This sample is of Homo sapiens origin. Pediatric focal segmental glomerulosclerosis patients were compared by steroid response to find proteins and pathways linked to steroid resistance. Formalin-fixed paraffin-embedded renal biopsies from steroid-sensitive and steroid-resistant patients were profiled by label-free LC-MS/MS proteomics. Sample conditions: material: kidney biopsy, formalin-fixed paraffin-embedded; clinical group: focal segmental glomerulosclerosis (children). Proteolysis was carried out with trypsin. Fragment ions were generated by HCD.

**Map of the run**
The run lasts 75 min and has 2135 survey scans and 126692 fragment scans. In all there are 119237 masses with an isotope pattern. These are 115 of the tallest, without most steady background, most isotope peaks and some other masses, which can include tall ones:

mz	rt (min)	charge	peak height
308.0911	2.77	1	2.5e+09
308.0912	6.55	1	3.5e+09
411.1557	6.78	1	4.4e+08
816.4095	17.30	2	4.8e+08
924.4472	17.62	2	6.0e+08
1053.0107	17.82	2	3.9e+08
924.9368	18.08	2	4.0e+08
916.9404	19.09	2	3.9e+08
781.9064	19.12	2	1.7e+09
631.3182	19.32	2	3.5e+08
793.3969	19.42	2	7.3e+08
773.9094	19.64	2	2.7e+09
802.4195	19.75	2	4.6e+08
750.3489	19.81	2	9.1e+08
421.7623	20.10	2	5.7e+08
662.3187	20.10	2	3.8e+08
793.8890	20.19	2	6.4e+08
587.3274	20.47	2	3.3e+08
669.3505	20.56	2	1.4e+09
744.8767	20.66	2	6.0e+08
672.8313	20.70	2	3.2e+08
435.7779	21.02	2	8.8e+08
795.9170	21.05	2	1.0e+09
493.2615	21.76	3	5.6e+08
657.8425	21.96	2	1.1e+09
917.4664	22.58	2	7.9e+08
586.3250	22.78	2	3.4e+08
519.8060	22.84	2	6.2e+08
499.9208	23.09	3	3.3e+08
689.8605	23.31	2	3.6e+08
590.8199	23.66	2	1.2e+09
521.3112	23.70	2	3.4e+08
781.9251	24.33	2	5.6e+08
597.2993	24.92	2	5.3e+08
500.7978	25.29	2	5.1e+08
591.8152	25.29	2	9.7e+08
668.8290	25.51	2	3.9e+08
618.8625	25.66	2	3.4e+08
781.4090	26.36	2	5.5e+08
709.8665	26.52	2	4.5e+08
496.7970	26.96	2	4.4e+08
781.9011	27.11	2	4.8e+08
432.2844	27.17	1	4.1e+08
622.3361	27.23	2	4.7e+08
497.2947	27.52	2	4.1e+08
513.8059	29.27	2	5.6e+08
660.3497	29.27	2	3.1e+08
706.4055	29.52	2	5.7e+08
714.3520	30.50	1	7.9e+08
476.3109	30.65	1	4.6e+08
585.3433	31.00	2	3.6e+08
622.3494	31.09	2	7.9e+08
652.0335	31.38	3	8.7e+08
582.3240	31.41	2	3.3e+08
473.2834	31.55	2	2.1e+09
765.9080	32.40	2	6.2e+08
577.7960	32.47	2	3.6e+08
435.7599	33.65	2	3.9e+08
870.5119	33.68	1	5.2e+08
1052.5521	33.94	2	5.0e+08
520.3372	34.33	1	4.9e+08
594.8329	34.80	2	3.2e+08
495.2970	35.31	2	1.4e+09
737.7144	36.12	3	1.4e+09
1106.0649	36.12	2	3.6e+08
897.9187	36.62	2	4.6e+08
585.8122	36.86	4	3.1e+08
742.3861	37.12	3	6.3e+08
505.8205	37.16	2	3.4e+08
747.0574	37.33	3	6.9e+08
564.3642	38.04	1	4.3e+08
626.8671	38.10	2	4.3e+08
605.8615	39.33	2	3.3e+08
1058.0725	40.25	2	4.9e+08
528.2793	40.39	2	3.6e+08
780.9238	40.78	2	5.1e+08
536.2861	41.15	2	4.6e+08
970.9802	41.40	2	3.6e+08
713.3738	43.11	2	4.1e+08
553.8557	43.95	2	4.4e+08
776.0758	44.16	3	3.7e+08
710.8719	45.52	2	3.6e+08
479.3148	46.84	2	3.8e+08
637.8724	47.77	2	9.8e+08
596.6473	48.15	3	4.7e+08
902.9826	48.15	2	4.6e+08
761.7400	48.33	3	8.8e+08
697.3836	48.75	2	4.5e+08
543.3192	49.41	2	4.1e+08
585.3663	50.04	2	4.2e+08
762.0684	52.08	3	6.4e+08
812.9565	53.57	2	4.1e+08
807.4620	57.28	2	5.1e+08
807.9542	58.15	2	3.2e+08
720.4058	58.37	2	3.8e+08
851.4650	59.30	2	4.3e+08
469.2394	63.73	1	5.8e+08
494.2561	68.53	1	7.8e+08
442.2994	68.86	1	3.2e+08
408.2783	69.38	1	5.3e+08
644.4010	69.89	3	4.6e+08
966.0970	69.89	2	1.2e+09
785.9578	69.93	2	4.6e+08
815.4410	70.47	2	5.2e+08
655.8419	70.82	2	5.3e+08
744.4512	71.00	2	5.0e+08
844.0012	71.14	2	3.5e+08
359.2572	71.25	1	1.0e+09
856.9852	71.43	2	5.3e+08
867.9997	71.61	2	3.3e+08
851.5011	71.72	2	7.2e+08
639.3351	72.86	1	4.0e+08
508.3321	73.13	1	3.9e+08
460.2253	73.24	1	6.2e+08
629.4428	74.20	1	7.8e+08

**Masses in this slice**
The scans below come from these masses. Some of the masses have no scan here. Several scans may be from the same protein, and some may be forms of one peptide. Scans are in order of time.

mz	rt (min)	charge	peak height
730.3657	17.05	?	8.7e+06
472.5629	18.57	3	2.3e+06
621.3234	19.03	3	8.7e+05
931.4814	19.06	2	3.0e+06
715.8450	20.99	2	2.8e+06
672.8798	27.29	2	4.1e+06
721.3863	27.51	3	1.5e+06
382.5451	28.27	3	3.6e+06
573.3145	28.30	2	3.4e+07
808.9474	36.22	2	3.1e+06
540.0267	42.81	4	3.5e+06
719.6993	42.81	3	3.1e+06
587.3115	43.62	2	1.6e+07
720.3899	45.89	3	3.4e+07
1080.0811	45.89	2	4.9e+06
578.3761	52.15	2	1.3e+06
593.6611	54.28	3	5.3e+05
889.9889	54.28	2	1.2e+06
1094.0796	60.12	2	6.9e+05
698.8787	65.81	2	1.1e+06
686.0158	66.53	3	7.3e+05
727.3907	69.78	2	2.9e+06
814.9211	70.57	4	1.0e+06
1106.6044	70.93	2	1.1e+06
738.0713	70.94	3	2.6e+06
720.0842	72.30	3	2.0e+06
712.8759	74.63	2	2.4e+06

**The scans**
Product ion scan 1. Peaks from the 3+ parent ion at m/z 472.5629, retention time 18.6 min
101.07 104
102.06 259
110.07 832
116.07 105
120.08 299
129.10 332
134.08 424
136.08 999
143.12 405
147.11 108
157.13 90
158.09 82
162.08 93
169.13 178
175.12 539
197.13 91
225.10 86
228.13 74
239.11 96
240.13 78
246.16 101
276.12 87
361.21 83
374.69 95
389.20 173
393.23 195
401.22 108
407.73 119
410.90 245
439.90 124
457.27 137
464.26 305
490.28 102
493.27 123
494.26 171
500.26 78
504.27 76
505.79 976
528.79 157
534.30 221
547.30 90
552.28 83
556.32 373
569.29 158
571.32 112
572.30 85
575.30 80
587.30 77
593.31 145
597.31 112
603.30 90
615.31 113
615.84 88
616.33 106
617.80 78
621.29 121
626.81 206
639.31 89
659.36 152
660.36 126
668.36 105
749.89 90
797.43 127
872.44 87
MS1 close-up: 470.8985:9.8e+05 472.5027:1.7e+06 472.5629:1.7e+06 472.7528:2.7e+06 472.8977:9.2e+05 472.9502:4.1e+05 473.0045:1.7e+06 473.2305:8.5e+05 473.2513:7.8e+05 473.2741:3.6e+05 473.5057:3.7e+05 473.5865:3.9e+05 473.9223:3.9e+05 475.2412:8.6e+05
Matched peaks:
y1 175.12
y2 246.16
y3 393.23
y4 464.26
y5 593.31
y9++ 569.29
y10++ 626.81
b4 534.30
b10++ 621.29
y1-NH3 158.09
y5-H2O 575.30
y10-H2O++ 617.80
imm(E) 102.06
imm(F) 120.08
imm(Y) 136.08
Match: YDK(me)IC(cam)EEAFAR 0.75; alternatively YDKIC(cam)E(me)EAFAR 0.10
The peaks do not settle the modification site.
From: 2-oxoglutarate dehydrogenase complex component E1 (OGDH, Q02218)

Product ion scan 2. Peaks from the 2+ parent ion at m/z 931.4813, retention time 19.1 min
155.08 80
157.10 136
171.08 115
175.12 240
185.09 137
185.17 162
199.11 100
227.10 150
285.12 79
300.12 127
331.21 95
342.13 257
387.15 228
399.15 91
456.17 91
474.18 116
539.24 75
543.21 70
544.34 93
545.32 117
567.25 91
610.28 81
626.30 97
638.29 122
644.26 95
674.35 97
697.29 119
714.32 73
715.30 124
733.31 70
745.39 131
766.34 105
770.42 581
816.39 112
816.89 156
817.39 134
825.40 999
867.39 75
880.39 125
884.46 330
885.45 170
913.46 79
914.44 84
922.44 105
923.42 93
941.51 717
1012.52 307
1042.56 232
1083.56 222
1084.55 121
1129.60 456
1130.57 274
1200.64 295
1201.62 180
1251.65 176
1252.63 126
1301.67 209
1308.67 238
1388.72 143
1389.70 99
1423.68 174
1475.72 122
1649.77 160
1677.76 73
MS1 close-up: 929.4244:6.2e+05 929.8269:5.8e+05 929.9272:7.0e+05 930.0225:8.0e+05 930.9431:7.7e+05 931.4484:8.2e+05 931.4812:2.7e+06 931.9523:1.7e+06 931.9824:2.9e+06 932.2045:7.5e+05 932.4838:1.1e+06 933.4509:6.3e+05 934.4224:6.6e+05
Matched peaks:
y1 175.12
y2 331.21
y6 770.42
y7 884.46
y8 1012.52
y9 1083.56
y11 1251.65
y12 1308.67
y13 1423.68
y15++ 825.40
y15-H2O++ 816.39
y15-NH3++ 816.89
a2 185.17
PED internal 342.13
PEDG internal 399.15
Match: VIPEDGPAAQNPENVK(fo)R 0.90
From: 2-oxoglutarate dehydrogenase complex component E1 (OGDH, Q02218)

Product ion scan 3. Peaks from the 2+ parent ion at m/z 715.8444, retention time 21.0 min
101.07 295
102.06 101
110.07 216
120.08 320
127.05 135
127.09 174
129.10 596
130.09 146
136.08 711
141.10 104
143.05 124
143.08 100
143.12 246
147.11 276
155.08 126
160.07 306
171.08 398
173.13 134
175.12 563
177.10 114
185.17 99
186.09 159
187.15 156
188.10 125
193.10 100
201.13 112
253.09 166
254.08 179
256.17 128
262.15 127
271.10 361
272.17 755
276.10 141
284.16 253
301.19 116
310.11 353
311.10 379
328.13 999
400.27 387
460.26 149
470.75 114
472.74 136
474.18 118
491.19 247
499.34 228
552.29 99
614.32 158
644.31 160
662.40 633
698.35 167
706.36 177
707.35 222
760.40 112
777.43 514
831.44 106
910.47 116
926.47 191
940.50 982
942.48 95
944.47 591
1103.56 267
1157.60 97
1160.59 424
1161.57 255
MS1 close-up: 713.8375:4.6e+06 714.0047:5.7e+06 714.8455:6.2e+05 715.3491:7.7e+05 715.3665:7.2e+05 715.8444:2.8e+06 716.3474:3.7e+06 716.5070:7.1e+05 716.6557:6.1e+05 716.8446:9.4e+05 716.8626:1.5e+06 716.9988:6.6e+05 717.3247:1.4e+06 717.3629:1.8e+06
Matched peaks:
y1 175.12
y2 272.17
y3 400.27
y4 499.34
y5 662.40
y6 777.43
y7 940.50
y7++ 470.75
y8 1103.56
y8++ 552.29
y9 1160.59
b1 143.05
b2 271.10
b3 328.13
b4 491.19
y6-NH3 760.40
b2-H2O 253.09
b2-NH3 254.08
b3-H2O 310.11
b3-NH3 311.10
QG internal 186.09
imm(Q) 101.07
imm(Y) 136.08
Match: (fo)-NQGYYDYVKPR 0.85
From: 2-oxoglutarate dehydrogenase complex component E1 (OGDH, Q02218)

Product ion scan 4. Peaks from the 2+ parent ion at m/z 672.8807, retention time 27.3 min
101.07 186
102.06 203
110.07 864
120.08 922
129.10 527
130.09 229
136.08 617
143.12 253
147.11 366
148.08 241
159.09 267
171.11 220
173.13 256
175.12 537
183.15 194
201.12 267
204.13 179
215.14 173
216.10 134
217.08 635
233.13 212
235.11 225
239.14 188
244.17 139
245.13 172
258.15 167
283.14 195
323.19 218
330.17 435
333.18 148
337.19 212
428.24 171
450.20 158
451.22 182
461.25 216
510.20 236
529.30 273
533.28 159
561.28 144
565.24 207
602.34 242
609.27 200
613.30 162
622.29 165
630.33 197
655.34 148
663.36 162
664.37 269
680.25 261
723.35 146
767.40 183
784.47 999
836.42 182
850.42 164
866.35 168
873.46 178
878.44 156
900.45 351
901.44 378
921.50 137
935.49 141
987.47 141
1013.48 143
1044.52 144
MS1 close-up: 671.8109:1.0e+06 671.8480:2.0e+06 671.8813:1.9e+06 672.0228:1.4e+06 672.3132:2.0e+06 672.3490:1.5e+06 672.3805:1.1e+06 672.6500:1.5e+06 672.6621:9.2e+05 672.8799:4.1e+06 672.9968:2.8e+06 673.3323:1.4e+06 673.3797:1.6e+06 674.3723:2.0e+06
Matched peaks:
y1 175.12
y4 461.25
y7 784.47
y11++ 602.34
b2 239.14
b5 561.28
prec-NH3++ 664.37
PAN internal 283.14
imm(Q) 101.07
imm(H) 110.07
Match: (fo)-LPANHPLLTGQR 0.30
From: V-type proton ATPase catalytic subunit A (ATP6V1A, P38606), if the peptide is right

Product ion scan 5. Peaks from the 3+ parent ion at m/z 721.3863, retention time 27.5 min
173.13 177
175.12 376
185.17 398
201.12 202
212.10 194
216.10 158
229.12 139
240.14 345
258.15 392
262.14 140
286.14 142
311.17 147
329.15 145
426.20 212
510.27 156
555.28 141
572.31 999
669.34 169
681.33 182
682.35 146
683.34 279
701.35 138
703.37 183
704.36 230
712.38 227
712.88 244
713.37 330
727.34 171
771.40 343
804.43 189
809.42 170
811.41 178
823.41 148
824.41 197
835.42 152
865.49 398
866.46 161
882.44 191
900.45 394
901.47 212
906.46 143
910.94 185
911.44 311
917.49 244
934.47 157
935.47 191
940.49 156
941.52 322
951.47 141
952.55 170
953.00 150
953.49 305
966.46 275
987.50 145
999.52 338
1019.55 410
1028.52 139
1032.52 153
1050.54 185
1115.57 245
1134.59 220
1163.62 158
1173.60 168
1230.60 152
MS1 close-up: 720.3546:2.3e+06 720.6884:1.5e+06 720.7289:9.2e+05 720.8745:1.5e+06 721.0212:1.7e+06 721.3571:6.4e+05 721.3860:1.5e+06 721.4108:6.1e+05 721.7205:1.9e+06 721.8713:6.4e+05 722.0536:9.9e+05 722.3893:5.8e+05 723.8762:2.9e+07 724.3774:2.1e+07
Matched peaks:
y2 262.14
y5 572.31
y7 771.40
y8 900.45
y9 999.52
y17++ 917.49
y18++ 953.00
b3 258.15
b11 1050.54
b12 1163.62
b18++ 901.47
y4-H2O++ 229.12
y5-NH3 555.28
y6-H2O 682.35
y6-NH3 683.34
y8-H2O 882.44
y15-H2O++ 823.41
b3-H2O 240.14
b4-H2O 311.17
b11-H2O 1032.52
b17-H2O++ 835.42
EAQP internal 426.20
Match: GSLAAVAH(cam)AQSLVEAQPNVDK 0.35
From: 2-oxoglutarate dehydrogenase complex component E1 (OGDH, Q02218), if the peptide is right

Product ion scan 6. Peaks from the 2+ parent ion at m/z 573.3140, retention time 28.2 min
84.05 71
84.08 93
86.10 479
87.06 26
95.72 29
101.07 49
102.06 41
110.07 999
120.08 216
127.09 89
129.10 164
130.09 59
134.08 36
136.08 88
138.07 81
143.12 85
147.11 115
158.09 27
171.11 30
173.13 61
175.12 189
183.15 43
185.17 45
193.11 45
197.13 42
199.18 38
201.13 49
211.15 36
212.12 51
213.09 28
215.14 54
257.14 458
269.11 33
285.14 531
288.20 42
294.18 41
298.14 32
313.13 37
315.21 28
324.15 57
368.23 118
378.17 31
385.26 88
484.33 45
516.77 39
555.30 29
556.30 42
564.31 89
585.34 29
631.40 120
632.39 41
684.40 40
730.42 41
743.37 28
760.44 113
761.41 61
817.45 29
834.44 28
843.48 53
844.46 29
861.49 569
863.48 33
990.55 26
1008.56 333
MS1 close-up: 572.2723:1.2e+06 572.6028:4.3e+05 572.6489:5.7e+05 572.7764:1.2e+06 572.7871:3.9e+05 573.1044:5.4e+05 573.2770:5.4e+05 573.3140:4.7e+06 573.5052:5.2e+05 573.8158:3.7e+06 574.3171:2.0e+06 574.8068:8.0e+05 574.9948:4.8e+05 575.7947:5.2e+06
Matched peaks:
y1 175.12
y2 288.20
y4 484.33
y5 631.40
y6 760.44
y7 861.49
y8 1008.56
b2 285.14
y1-NH3 158.09
y3-NH3 368.23
y7-H2O 843.48
y7-NH3 844.46
y8-H2O 990.55
a2 257.14
prec-H2O++ 564.31
PL-CO internal 183.15
VP internal 197.13
PL internal 211.15
FTE internal 378.17
imm(E-H2O) 84.05
imm(L/I) 86.10
imm(E) 102.06
imm(H) 110.07
imm(F) 120.08
Match: HFTEFVPLR 0.99
From: V-type proton ATPase catalytic subunit A (ATP6V1A, P38606)

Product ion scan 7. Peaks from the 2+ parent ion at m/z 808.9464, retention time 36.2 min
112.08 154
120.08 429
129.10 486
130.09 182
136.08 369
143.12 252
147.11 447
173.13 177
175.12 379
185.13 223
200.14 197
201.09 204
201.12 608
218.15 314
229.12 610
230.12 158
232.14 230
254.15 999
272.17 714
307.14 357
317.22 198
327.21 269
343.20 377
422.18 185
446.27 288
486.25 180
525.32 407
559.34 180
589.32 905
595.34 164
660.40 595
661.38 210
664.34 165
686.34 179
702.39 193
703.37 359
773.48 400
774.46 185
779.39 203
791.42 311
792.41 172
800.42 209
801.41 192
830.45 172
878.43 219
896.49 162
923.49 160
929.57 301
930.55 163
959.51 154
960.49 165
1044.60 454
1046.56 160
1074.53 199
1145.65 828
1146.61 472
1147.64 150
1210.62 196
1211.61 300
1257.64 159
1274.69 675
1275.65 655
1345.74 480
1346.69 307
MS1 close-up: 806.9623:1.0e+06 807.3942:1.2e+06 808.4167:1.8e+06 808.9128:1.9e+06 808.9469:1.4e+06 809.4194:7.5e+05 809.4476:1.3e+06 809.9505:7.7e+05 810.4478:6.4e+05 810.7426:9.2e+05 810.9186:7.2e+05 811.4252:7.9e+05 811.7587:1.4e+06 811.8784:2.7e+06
Matched peaks:
y1 147.11
y2 218.15
y3 317.22
y4 446.27
y5 559.34
y6 660.40
y7 773.48
y8 929.57
y9 1044.60
y10 1145.65
y11 1274.69
y12 1345.74
b3 272.17
b4 343.20
y1-H2O 129.10
y1-NH3 130.09
y2-H2O 200.14
y2-NH3 201.12
y11-NH3 1257.64
b3-H2O 254.15
prec-NH3++ 800.42
Match: ASLAETDK(fo)ITLEVAK 0.90
From: V-type proton ATPase catalytic subunit A (ATP6V1A, P38606)

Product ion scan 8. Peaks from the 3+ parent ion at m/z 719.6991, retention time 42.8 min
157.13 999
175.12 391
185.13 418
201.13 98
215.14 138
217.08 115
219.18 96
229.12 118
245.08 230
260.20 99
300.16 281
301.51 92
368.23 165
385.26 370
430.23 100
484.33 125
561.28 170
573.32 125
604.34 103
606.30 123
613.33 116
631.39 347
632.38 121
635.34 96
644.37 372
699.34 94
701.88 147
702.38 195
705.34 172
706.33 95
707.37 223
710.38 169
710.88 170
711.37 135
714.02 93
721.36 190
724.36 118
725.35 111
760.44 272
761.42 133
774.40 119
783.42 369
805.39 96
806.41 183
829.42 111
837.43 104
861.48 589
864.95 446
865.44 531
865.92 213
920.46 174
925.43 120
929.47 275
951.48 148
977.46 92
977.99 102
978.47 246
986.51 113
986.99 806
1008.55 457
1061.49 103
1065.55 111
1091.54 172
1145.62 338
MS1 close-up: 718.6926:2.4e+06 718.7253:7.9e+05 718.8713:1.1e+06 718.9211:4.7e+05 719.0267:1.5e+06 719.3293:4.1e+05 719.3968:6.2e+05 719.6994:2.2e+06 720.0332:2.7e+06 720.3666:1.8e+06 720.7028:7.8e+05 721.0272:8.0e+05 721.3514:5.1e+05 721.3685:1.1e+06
Against scan 6, the neutral mass is about 1011.46 Da heavier. Recurring here: that scan's y1, y4, y5, y6, y7 and y8.
Matched peaks:
y1 175.12
y3 385.26
y4 484.33
y5 631.39
y6 760.44
y7 861.48
y8 1008.55
y9 1145.62
y9++ 573.32
y10++ 644.37
y11++ 701.88
y12++ 783.42
y13++ 864.95
y14++ 929.47
y15++ 986.99
b2 185.13
b3 300.16
y3-NH3 368.23
y12-H2O++ 774.40
y14-H2O++ 920.46
y15-H2O++ 977.99
y15-NH3++ 978.47
a2 157.13
prec-NH3+++ 714.02
LD-CO internal 201.13
DE-CO internal 217.08
LD internal 229.12
DE internal 245.08
Match: ALDEYYDK(me)HFTEFVPLR 0.85
From: V-type proton ATPase catalytic subunit A (ATP6V1A, P38606)

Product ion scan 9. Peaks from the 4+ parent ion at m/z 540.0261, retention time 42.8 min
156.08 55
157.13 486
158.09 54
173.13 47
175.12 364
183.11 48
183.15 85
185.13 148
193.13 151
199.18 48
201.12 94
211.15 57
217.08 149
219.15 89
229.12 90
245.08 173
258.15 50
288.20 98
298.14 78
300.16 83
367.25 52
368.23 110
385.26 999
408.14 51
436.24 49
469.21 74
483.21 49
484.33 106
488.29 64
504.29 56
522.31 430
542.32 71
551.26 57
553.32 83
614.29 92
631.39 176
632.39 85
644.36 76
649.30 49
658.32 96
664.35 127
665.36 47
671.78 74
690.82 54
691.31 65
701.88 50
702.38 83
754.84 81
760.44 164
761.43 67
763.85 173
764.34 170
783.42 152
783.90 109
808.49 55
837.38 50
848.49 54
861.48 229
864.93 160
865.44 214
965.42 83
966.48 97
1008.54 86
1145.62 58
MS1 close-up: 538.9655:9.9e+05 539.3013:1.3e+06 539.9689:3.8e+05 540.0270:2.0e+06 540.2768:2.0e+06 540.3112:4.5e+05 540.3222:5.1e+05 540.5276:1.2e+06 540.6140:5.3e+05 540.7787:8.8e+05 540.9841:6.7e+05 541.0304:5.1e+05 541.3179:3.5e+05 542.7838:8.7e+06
Same neutral mass as scan 8, at another charge and at about the same time. Shared peaks include scan 8's y6, y7, y8, y9, y10++, y11++, y12++ and y13++.
Matched peaks:
y1 175.12
y2 288.20
y3 385.26
y3++ 193.13
y4 484.33
y5 631.39
y6 760.44
y7 861.48
y8 1008.54
y9 1145.62
y10++ 644.36
y11++ 701.88
y12++ 783.42
y13++ 864.93
y15+++ 658.32
b2 185.13
b3 300.16
b12++ 763.85
b13++ 837.38
y1-NH3 158.09
y3-H2O 367.25
y3-NH3 368.23
b11-NH3++ 690.82
b12-H2O++ 754.84
a2 157.13
PL-CO internal 183.15
LD-CO internal 201.12
PL internal 211.15
DE-CO internal 217.08
LD internal 229.12
DE internal 245.08
DK(me) internal 258.15
DEY internal 408.14
b11-NH3++ iso1 691.31
y11++ iso1 702.38
y13++ iso1 865.44
Match: ALDEYYDK(me)HFTEFVPLR 0.80; alternatively ALDEYYD(me)KHFTEFVPLR 0.10
The peaks do not settle the modification site.
From: V-type proton ATPase catalytic subunit A (ATP6V1A, P38606)

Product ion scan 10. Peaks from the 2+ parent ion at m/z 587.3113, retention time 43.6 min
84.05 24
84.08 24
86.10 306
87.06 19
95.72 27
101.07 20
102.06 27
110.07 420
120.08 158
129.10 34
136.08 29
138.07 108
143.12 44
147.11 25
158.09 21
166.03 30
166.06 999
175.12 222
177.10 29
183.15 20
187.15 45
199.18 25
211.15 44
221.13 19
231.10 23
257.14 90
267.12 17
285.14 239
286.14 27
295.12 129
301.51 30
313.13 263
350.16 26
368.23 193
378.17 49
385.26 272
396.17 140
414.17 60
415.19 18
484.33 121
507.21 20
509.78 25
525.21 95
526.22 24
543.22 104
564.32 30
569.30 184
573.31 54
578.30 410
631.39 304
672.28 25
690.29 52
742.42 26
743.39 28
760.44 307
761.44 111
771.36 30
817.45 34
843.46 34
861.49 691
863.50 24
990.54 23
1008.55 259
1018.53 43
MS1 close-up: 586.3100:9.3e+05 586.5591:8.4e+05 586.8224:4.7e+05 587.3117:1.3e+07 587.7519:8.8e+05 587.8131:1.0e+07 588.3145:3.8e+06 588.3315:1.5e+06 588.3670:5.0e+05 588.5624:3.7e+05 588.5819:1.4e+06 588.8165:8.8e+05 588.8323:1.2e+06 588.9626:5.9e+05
Against scan 6, this peptide measures about 27.99 Da heavier. Recurring here: that scan's y1, y4, y5, y6, y7 and y8. Moved by the same mass: scan 6's b2 to 313.13.
Matched peaks:
y1 175.12
y3 385.26
y4 484.33
y5 631.39
y6 760.44
y7 861.49
y8 1008.55
b1 166.06
b2 313.13
b4 543.22
b5 690.29
y1-NH3 158.09
y3-NH3 368.23
y8-H2O 990.54
b2-H2O 295.12
b3-H2O 396.17
b4-H2O 525.21
b5-H2O 672.28
b6-H2O 771.36
a1 138.07
a2 285.14
prec-H2O++ 578.30
PL-CO internal 183.15
PL internal 211.15
FTE internal 378.17
imm(E-H2O) 84.05
imm(L/I) 86.10
imm(E) 102.06
imm(H) 110.07
imm(F) 120.08
Match: (fo)-HFTEFVPLR 0.90
From: V-type proton ATPase catalytic subunit A (ATP6V1A, P38606)

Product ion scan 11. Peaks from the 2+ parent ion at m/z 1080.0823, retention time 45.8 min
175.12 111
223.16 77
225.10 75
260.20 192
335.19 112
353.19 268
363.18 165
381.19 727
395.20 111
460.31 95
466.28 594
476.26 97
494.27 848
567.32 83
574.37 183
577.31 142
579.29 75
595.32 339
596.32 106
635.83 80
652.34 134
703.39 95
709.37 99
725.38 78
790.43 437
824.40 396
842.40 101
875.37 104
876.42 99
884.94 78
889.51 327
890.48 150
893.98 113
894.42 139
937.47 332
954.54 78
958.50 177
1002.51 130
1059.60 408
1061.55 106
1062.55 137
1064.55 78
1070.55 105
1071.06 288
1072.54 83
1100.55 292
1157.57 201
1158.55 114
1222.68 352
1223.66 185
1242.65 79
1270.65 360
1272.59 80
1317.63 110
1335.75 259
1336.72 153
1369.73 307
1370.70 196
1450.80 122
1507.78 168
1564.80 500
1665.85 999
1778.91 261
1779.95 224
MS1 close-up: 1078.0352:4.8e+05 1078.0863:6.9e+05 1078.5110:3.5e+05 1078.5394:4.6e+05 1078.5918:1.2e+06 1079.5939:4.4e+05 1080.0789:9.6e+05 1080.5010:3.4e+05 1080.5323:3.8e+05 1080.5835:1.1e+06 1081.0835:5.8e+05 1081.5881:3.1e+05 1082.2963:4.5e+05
Matched peaks:
y2 260.20
y4 460.31
y6 703.39
y7 790.43
y8 889.51
y10 1059.60
y11 1222.68
y12 1335.75
y13 1450.80
y14 1507.78
y15 1564.80
y16 1665.85
y18++ 958.50
b4 381.19
b5 494.27
b6 595.32
b7 652.34
b8 709.37
b9 824.40
b10 937.47
b11 1100.55
b12 1157.57
b12++ 579.29
b13 1270.65
b13++ 635.83
b14 1369.73
b4-H2O 363.18
b5-H2O 476.26
b6-H2O 577.31
b18-H2O++ 884.94
a4 353.19
a5 466.28
a13 1242.65
prec-H2O++ 1071.06
SH internal 225.10
GSHI internal 395.20
Match: VGSHITGGDIYGIVSENSLIK 0.99
From: V-type proton ATPase catalytic subunit A (ATP6V1A, P38606)

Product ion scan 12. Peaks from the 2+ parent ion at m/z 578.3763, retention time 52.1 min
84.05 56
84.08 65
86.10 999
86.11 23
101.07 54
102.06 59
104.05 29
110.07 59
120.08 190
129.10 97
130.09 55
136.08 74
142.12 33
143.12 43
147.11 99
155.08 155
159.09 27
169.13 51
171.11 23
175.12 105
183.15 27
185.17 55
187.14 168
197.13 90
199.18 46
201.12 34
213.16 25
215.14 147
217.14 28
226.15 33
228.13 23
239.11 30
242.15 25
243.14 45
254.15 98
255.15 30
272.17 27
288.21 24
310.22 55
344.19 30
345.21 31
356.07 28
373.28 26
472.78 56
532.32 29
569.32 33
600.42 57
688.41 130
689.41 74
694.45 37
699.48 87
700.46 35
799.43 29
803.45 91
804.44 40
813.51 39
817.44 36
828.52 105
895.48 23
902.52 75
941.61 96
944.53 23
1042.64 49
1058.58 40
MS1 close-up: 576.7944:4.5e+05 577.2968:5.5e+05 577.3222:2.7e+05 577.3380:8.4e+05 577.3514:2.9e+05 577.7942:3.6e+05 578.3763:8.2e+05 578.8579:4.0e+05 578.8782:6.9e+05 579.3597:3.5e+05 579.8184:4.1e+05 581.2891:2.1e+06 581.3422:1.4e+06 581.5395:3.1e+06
Matched peaks:
y1 147.11
y3 373.28
y5 600.42
y6 699.48
y7 828.52
y8 941.61
y9 1042.64
b2 215.14
y1-H2O 129.10
y1-NH3 130.09
b2-H2O 197.13
b3-H2O 310.22
a2 187.14
VA-CO internal 143.12
VA internal 171.11
AK(fo) internal 228.13
LE internal 243.14
imm(E-H2O) 84.05
imm(K-NH3) 84.08
imm(L/I) 86.10
imm(E) 102.06
Match: ITLEVAK(fo)LIK 0.90
From: V-type proton ATPase catalytic subunit A (ATP6V1A, P38606)

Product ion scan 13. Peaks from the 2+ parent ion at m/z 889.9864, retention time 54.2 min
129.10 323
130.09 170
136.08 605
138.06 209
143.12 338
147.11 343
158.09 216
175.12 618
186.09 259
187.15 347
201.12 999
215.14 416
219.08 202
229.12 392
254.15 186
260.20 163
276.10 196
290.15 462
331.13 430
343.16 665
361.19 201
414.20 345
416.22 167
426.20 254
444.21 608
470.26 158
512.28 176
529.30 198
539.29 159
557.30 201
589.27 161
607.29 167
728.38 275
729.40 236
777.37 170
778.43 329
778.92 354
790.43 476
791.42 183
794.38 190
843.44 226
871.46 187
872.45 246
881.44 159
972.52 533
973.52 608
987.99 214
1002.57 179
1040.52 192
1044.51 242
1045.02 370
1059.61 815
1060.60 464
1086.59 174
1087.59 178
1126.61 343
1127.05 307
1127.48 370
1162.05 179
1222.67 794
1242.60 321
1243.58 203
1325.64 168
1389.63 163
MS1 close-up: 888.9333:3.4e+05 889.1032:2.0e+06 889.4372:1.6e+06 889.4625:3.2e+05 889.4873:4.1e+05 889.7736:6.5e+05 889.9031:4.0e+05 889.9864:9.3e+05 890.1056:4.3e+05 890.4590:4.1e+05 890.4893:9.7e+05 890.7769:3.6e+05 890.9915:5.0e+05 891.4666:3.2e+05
Relative to scan 11, this peptide measures about 380.19 Da lighter. Shared peaks include that scan's y2, y7, y10 and y11. Shifted by that mass: that scan's b9 to 444.21 (b5 here), b12 to 777.37 (b8 here).
Matched peaks:
y1 147.11
y2 260.20
y7 790.43
y9 1002.57
y10 1059.61
y11 1222.67
b2 215.14
b5 444.21
b6 557.30
b8 777.37
y1-H2O 129.10
y1-NH3 130.09
b3-H2O 254.15
b5-H2O 426.20
b6-H2O 539.29
b9-H2O 872.45
b14-NH3 1389.63
a2 187.15
a5 416.22
a6 529.30
SEN internal 331.13
GGDI internal 343.16
imm(Y) 136.08
Match: ITGGDIYGIVSENSLIK 0.99
From: V-type proton ATPase catalytic subunit A (ATP6V1A, P38606)

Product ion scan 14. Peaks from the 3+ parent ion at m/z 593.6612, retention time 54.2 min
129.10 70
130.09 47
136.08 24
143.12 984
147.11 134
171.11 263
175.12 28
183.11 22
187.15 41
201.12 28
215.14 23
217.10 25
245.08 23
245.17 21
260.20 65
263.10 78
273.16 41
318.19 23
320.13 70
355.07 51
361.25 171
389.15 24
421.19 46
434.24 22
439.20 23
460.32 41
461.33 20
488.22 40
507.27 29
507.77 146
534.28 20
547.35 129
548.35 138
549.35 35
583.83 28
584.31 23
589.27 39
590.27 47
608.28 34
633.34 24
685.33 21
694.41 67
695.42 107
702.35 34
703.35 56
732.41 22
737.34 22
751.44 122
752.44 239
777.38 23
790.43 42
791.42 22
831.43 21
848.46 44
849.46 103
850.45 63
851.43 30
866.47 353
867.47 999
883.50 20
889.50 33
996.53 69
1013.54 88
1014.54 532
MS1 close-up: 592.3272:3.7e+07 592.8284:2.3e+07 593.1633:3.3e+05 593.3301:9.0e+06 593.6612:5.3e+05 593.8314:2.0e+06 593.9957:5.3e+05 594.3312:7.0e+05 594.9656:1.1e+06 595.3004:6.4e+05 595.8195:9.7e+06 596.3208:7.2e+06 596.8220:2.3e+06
Same neutral mass as scan 13, in a different charge state and at about the same time. The peaks in common include scan 13's b2, b8, y1, y2 and y7.
Matched peaks:
y1 147.11
y2 260.20
y3++ 187.15
y4 460.32
y7 790.43
y8 889.50
b2 215.14
b8 777.38
y1-H2O 129.10
y1-NH3 130.09
b7-H2O 702.35
imm(Y) 136.08
Match: ITGGDIYGIVSENSLIK 0.90
From: V-type proton ATPase catalytic subunit A (ATP6V1A, P38606)

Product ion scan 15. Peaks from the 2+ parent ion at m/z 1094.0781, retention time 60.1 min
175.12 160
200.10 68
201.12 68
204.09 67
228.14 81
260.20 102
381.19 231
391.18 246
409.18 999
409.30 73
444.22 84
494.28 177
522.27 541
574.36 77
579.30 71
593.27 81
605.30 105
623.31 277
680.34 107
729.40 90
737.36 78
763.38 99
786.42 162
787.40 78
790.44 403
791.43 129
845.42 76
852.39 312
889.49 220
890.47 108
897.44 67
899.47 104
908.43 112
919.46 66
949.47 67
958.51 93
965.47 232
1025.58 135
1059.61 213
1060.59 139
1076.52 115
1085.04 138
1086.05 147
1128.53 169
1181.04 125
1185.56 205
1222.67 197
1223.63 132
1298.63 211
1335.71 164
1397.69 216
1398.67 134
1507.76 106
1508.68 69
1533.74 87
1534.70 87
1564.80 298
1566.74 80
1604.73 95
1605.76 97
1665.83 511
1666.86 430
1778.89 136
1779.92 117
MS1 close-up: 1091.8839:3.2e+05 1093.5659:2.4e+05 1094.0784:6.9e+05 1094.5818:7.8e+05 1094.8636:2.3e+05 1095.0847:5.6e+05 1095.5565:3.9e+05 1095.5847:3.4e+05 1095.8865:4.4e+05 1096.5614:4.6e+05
Relative to scan 11, the neutral mass is about 27.99 Da heavier. The peaks in common include that scan's y2, y7, y8, y10, y11, y15 and y18++. Shifted by that mass: that scan's b4 to 409.18, b5 to 522.27, b6 to 623.31, b7 to 680.34, b8 to 737.36.
Matched peaks:
y2 260.20
y5 574.36
y7 790.44
y8 889.49
y10 1059.61
y11 1222.67
y15 1564.80
y18++ 958.51
b4 409.18
b5 522.27
b6 623.31
b7 680.34
b8 737.36
b9 852.39
b10 965.47
b11 1128.53
b12 1185.56
b12++ 593.27
b13 1298.63
b14 1397.69
b4-H2O 391.18
b6-H2O 605.30
a4 381.19
prec-H2O++ 1085.04
SL internal 201.12
Match: (fo)-VGSHITGGDIYGIVSENSLIK 0.75
From: V-type proton ATPase catalytic subunit A (ATP6V1A, P38606), if the peptide is right

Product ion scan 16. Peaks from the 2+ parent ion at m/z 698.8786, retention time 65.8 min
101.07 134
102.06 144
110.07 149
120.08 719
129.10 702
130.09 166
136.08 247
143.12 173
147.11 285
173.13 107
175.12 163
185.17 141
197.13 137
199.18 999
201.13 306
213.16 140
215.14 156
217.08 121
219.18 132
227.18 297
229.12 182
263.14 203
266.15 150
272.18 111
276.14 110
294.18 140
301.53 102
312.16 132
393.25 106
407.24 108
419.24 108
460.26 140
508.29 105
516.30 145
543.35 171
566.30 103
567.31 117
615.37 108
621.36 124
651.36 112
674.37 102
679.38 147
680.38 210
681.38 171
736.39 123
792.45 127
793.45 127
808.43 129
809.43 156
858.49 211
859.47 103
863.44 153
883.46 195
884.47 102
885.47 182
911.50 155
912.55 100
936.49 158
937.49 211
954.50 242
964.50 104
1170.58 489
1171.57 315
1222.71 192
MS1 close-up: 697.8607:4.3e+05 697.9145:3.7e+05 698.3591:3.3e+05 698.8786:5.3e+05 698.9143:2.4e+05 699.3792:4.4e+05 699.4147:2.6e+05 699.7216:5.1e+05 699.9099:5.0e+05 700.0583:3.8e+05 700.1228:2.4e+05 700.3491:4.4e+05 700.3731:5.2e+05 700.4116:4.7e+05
Matched peaks:
y1 147.11
y2 294.18
y3 393.25
y4 508.29
y5 621.36
y6 736.39
y7 883.46
y8 954.50
y10 1170.58
b2 227.18
y1-H2O 129.10
y1-NH3 130.09
y8-H2O 936.49
a2 199.18
imm(F) 120.08
Match: LLDTAFDLDVFK 0.99
From: 2-oxoglutarate dehydrogenase complex component E1 (OGDH, Q02218)

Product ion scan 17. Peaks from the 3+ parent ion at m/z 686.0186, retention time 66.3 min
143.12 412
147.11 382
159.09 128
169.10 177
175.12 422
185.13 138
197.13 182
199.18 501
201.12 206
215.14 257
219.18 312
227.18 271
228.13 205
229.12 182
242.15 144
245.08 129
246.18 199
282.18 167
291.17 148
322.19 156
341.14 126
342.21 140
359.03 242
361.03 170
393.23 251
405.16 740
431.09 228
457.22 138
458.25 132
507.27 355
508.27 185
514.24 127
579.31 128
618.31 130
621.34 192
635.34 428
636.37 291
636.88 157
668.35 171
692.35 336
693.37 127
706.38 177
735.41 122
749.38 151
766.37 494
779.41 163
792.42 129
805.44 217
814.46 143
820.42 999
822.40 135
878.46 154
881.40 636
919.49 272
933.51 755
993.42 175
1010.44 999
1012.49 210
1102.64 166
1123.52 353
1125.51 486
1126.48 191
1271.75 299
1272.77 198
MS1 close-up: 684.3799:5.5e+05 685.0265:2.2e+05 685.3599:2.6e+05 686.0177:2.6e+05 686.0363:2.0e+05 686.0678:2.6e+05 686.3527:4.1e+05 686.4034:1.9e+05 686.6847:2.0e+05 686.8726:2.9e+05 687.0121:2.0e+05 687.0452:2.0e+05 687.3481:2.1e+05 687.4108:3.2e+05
Matched peaks:
y1 175.12
y2 322.19
y3 393.23
y4 507.27
y5 635.34
y6 766.37
y7 881.40
y8 1010.44
y9 1123.52
b4 458.25
b6 692.35
b7 820.42
b8 933.51
y5-NH3 618.31
y8-NH3 993.42
b10-H2O++ 579.31
Match: IK(me)SDYAQLLEDMQNAFR 0.65; alternatively IKSD(me)YAQLLEDMQNAFR 0.20
The peaks do not settle the modification site.
From: V-type proton ATPase catalytic subunit A (ATP6V1A, P38606)

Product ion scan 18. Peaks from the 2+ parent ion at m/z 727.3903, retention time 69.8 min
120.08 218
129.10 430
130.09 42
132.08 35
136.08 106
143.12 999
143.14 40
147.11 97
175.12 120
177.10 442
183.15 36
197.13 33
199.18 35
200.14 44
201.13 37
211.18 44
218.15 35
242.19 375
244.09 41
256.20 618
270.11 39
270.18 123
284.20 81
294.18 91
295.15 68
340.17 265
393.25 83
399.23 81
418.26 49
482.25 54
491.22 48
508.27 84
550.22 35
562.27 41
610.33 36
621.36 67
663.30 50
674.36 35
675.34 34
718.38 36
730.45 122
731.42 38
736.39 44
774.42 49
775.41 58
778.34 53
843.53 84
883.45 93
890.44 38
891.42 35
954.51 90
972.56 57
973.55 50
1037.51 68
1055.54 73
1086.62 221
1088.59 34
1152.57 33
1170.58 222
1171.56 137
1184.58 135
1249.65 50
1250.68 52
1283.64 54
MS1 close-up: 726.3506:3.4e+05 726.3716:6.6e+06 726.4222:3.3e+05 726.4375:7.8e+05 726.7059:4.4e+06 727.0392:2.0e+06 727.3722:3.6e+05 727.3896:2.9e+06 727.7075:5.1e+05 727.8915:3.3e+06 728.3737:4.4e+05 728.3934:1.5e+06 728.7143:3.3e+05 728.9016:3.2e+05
Relative to scan 16, this peptide measures about 57.02 Da heavier. Recurring here: scan 16's y2, y3, y4, y5, y6, y7, y8 and y10. Shifted by that mass: scan 16's b2 to 284.20.
Matched peaks:
y1 147.11
y2 294.18
y3 393.25
y4 508.27
y5 621.36
y6 736.39
y7 883.45
y8 954.51
y9 1055.54
y10 1170.58
y11 1283.64
b2 284.20
b3 399.23
b6 718.38
y1-H2O 129.10
y1-NH3 130.09
y10-H2O 1152.57
a1 143.12
a2 256.20
imm(F) 120.08
Match: (cam)-LLDTAFDLDVFK 0.85
From: 2-oxoglutarate dehydrogenase complex component E1 (OGDH, Q02218)

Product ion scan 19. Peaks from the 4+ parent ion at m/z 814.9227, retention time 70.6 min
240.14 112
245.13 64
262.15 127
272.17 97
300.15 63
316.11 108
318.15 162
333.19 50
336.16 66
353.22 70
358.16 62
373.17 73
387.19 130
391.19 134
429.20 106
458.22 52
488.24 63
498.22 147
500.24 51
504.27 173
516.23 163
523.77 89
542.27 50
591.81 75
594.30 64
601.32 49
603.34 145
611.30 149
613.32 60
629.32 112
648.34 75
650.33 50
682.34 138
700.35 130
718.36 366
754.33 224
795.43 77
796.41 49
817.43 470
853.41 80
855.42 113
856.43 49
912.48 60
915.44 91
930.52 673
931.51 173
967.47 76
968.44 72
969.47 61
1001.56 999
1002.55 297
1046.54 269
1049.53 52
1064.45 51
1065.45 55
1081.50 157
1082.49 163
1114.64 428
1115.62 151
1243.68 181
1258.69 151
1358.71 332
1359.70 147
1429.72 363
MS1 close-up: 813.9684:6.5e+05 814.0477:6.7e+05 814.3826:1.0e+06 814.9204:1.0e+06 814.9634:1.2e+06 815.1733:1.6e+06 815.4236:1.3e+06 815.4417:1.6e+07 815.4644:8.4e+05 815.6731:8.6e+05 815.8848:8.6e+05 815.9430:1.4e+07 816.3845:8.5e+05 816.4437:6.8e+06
Matched peaks:
y6 650.33
y10 1046.54
y10++ 523.77
b4 488.24
b8 915.44
b8++ 458.22
b11++ 591.81
b12++ 648.34
b18++ 969.47
Match: GH(cam)HVAQLDPLGILDADLDSSVPADIISSTDK 0.15; alternatively GHH(cam)VAQLDPLGILDADLDSSVPADIISSTDK 0.15
The peaks do not settle the modification site.
From: 2-oxoglutarate dehydrogenase complex component E1 (OGDH, Q02218), if the peptide is right

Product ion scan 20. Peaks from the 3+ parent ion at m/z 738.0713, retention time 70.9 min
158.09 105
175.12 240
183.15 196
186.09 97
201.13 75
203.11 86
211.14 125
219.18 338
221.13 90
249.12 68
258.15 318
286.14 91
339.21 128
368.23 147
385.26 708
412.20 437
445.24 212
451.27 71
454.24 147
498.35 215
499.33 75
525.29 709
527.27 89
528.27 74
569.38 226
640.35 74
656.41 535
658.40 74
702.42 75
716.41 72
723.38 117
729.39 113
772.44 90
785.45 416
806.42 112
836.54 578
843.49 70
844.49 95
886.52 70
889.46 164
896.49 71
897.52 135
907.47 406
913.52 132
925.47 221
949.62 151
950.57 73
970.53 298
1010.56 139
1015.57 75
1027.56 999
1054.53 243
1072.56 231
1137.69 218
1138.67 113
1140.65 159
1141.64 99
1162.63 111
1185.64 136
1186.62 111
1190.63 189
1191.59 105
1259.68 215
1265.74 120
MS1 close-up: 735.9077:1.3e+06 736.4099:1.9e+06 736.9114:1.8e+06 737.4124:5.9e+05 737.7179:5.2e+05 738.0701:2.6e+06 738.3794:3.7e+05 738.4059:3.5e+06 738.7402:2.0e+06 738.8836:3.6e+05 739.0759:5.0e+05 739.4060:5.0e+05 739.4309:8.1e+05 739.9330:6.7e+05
Matched peaks:
y1 175.12
y3 385.26
y4 498.35
y5 569.38
y6 656.41
y7 785.45
y8 913.52
y9 970.53
y10 1027.56
y11 1140.65
b3 412.20
b4 525.29
b6 723.38
b9 1072.56
b10 1185.64
y1-NH3 158.09
y3-NH3 368.23
y8-NH3 896.49
b7-H2O 806.42
b8-H2O 907.47
b8-H2O++ 454.24
b9-H2O 1054.53
LP-CO internal 183.15
GQ internal 186.09
LP internal 211.14
TF-CO internal 221.13
TF internal 249.12
Match: (fo)-VFHLPTTTFIGGQESALPLR 0.85
From: 2-oxoglutarate dehydrogenase complex component E1 (OGDH, Q02218)

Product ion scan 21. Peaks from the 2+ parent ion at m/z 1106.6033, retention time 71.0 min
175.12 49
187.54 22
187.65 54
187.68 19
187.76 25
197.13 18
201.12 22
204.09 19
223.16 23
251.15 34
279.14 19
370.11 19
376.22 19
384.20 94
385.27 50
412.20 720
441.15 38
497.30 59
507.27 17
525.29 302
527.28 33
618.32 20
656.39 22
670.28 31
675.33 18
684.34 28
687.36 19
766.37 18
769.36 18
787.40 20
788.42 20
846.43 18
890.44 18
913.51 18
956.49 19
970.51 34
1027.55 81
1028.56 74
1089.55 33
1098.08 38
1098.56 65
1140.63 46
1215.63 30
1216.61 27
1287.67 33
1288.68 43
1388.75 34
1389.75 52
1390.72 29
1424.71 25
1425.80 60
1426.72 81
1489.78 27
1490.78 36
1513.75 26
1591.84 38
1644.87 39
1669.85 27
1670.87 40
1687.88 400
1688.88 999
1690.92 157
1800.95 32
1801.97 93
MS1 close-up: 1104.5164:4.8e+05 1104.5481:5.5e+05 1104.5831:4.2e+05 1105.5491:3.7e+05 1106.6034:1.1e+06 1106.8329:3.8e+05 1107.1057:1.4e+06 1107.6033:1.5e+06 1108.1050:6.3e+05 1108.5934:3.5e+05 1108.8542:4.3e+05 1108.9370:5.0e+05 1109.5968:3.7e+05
Matched peaks:
y1 175.12
y8 913.51
y10 1027.55
y11 1140.63
y13 1388.75
y14 1489.78
y16 1687.88
b3 412.20
b4 525.29
y15-NH3++ 787.40
y16-NH3 1670.87
b4-H2O 507.27
a3 384.20
prec-NH3++ 1098.08
y13 iso1 1389.75
y14 iso1 1490.78
Match: (fo)-VFHLPTTTFIGGQESALPLR 0.35
From: 2-oxoglutarate dehydrogenase complex component E1 (OGDH, Q02218), if the peptide is right

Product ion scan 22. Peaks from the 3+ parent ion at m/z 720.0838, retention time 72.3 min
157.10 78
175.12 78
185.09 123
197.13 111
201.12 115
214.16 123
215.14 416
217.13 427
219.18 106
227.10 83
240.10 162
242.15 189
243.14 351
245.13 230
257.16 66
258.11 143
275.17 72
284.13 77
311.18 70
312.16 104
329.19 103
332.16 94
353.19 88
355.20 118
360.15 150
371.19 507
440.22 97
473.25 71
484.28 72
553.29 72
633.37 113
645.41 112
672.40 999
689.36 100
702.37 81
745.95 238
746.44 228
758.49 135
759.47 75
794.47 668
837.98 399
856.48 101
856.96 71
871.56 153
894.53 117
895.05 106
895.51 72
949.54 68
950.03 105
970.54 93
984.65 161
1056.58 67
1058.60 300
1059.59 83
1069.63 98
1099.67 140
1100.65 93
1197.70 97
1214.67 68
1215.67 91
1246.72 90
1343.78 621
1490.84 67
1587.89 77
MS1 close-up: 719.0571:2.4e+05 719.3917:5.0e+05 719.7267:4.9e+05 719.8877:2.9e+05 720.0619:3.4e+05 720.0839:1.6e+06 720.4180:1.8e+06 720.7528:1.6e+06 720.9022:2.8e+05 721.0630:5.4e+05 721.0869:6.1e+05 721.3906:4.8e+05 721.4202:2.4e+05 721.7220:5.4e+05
Matched peaks:
y2 275.17
y5 645.41
y6 758.49
y7 871.56
y8 984.65
y9 1099.67
y10 1246.72
y11 1343.78
y11++ 672.40
y12 1490.84
y12++ 745.95
y13 1587.89
y13++ 794.47
y14++ 837.98
y15++ 894.53
b2 243.14
b3 371.19
b4 484.28
y2-H2O 257.16
y16-H2O++ 949.54
y16-NH3++ 950.03
b3-H2O 353.19
b5-H2O 553.29
a2 215.14
SP-CO internal 157.10
SP internal 185.09
LS internal 201.12
QL-CO internal 214.16
PF-CO internal 217.13
QL internal 242.15
PF internal 245.13
EQ internal 258.11
SPF internal 332.16
PFD internal 360.15
Match: IEQLSPFPFDLLLK(me)EVQK 0.65; alternatively IEQLSPFPFDLLLKE(me)VQK 0.25
The peaks do not settle the modification site.
From: 2-oxoglutarate dehydrogenase complex component E1 (OGDH, Q02218)

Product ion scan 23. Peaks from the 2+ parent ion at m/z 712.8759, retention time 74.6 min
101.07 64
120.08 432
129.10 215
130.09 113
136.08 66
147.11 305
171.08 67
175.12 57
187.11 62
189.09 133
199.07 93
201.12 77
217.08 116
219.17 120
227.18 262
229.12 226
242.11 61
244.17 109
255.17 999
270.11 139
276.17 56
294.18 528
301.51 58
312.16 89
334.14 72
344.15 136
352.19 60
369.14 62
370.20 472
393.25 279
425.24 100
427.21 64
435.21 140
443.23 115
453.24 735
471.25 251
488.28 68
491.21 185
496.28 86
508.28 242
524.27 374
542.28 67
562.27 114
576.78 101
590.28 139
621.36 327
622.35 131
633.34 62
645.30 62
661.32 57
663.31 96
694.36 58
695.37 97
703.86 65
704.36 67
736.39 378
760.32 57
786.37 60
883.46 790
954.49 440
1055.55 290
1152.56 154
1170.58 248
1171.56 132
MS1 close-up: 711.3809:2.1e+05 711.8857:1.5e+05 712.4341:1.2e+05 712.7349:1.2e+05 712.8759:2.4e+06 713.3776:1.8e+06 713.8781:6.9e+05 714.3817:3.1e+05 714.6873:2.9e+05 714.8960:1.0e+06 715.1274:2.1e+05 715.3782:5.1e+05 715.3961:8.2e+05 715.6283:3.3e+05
Against scan 16, the neutral mass is about 27.99 Da heavier. The peaks in common include that scan's y2, y3, y4, y5, y6, y7, y8 and y10. Moved by the same mass: scan 16's b2 to 255.17.
Matched peaks:
y1 147.11
y2 294.18
y3 393.25
y4 508.28
y5 621.36
y6 736.39
y7 883.46
y8 954.49
y9 1055.55
y10 1170.58
b2 255.17
b3 370.20
b4 471.25
b5 542.28
y1-H2O 129.10
y1-NH3 130.09
y2-H2O 276.17
y10-H2O 1152.56
y10-H2O++ 576.78
b3-H2O 352.19
b4-H2O 453.24
b5-H2O 524.27
b7-H2O 786.37
a2 227.18
prec-H2O++ 703.86
prec-NH3++ 704.36
DT-CO internal 189.09
DT-H2O internal 199.07
LD-CO internal 201.12
DT internal 217.08
LD internal 229.12
AFD internal 334.14
DLD internal 344.15
imm(F) 120.08
Match: (fo)-LLDTAFDLDVFK 0.90
From: 2-oxoglutarate dehydrogenase complex component E1 (OGDH, Q02218)

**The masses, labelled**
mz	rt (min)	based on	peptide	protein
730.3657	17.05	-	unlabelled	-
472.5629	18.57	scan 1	YDK(me)IC(cam)EEAFAR (site uncertain)	OGDH
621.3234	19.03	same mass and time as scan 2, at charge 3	VIPEDGPAAQNPENVK(fo)R	OGDH
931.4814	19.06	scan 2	VIPEDGPAAQNPENVK(fo)R	OGDH
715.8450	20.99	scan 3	(fo)-NQGYYDYVKPR	OGDH
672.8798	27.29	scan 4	(fo)-LPANHPLLTGQR (only a guess)	ATP6V1A, if the peptide is right
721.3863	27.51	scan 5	GSLAAVAH(cam)AQSLVEAQPNVDK (only a guess)	OGDH, if the peptide is right
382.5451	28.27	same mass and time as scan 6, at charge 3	HFTEFVPLR	ATP6V1A
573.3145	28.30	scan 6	HFTEFVPLR	ATP6V1A
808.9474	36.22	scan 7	ASLAETDK(fo)ITLEVAK	ATP6V1A
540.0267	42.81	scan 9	ALDEYYDK(me)HFTEFVPLR (site uncertain)	ATP6V1A
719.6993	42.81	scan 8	ALDEYYDK(me)HFTEFVPLR	ATP6V1A
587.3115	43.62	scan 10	(fo)-HFTEFVPLR	ATP6V1A
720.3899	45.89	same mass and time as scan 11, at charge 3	VGSHITGGDIYGIVSENSLIK	ATP6V1A
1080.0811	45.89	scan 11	VGSHITGGDIYGIVSENSLIK	ATP6V1A
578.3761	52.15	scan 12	ITLEVAK(fo)LIK	ATP6V1A
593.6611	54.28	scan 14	ITGGDIYGIVSENSLIK	ATP6V1A
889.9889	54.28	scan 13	ITGGDIYGIVSENSLIK	ATP6V1A
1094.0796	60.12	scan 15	(fo)-VGSHITGGDIYGIVSENSLIK (uncertain)	ATP6V1A, if the peptide is right
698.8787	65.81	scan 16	LLDTAFDLDVFK	OGDH
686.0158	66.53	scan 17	IK(me)SDYAQLLEDMQNAFR (site uncertain)	ATP6V1A
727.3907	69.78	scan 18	(cam)-LLDTAFDLDVFK	OGDH
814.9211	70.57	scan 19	GH(cam)HVAQLDPLGILDADLDSSVPADIISSTDK (only a guess)	OGDH, if the peptide is right
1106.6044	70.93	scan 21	(fo)-VFHLPTTTFIGGQESALPLR (only a guess)	OGDH, if the peptide is right
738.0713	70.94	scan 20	(fo)-VFHLPTTTFIGGQESALPLR	OGDH
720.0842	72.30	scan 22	IEQLSPFPFDLLLK(me)EVQK (site uncertain)	OGDH
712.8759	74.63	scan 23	(fo)-LLDTAFDLDVFK	OGDH

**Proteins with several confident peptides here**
- Scans 1, 2, 3, 16, 18, 20, 22 and 23: 6 peptides of 2-oxoglutarate dehydrogenase complex component E1 (OGDH, Q02218). These scans cover residues 185-204, 562-572, 884-900, 930-947, 962-972 and 1009-1020 of its 1023 residues. Scans 5, 19 and 21 may belong here too.
- Scans 6, 7, 8, 9, 10, 11, 12, 13, 14 and 17: 7 peptides of V-type proton ATPase catalytic subunit A (ATP6V1A, P38606). These scans cover residues 143-163, 460-476, 499-516 and 597-613 of its 617 residues. Scans 4 and 15 may belong here too.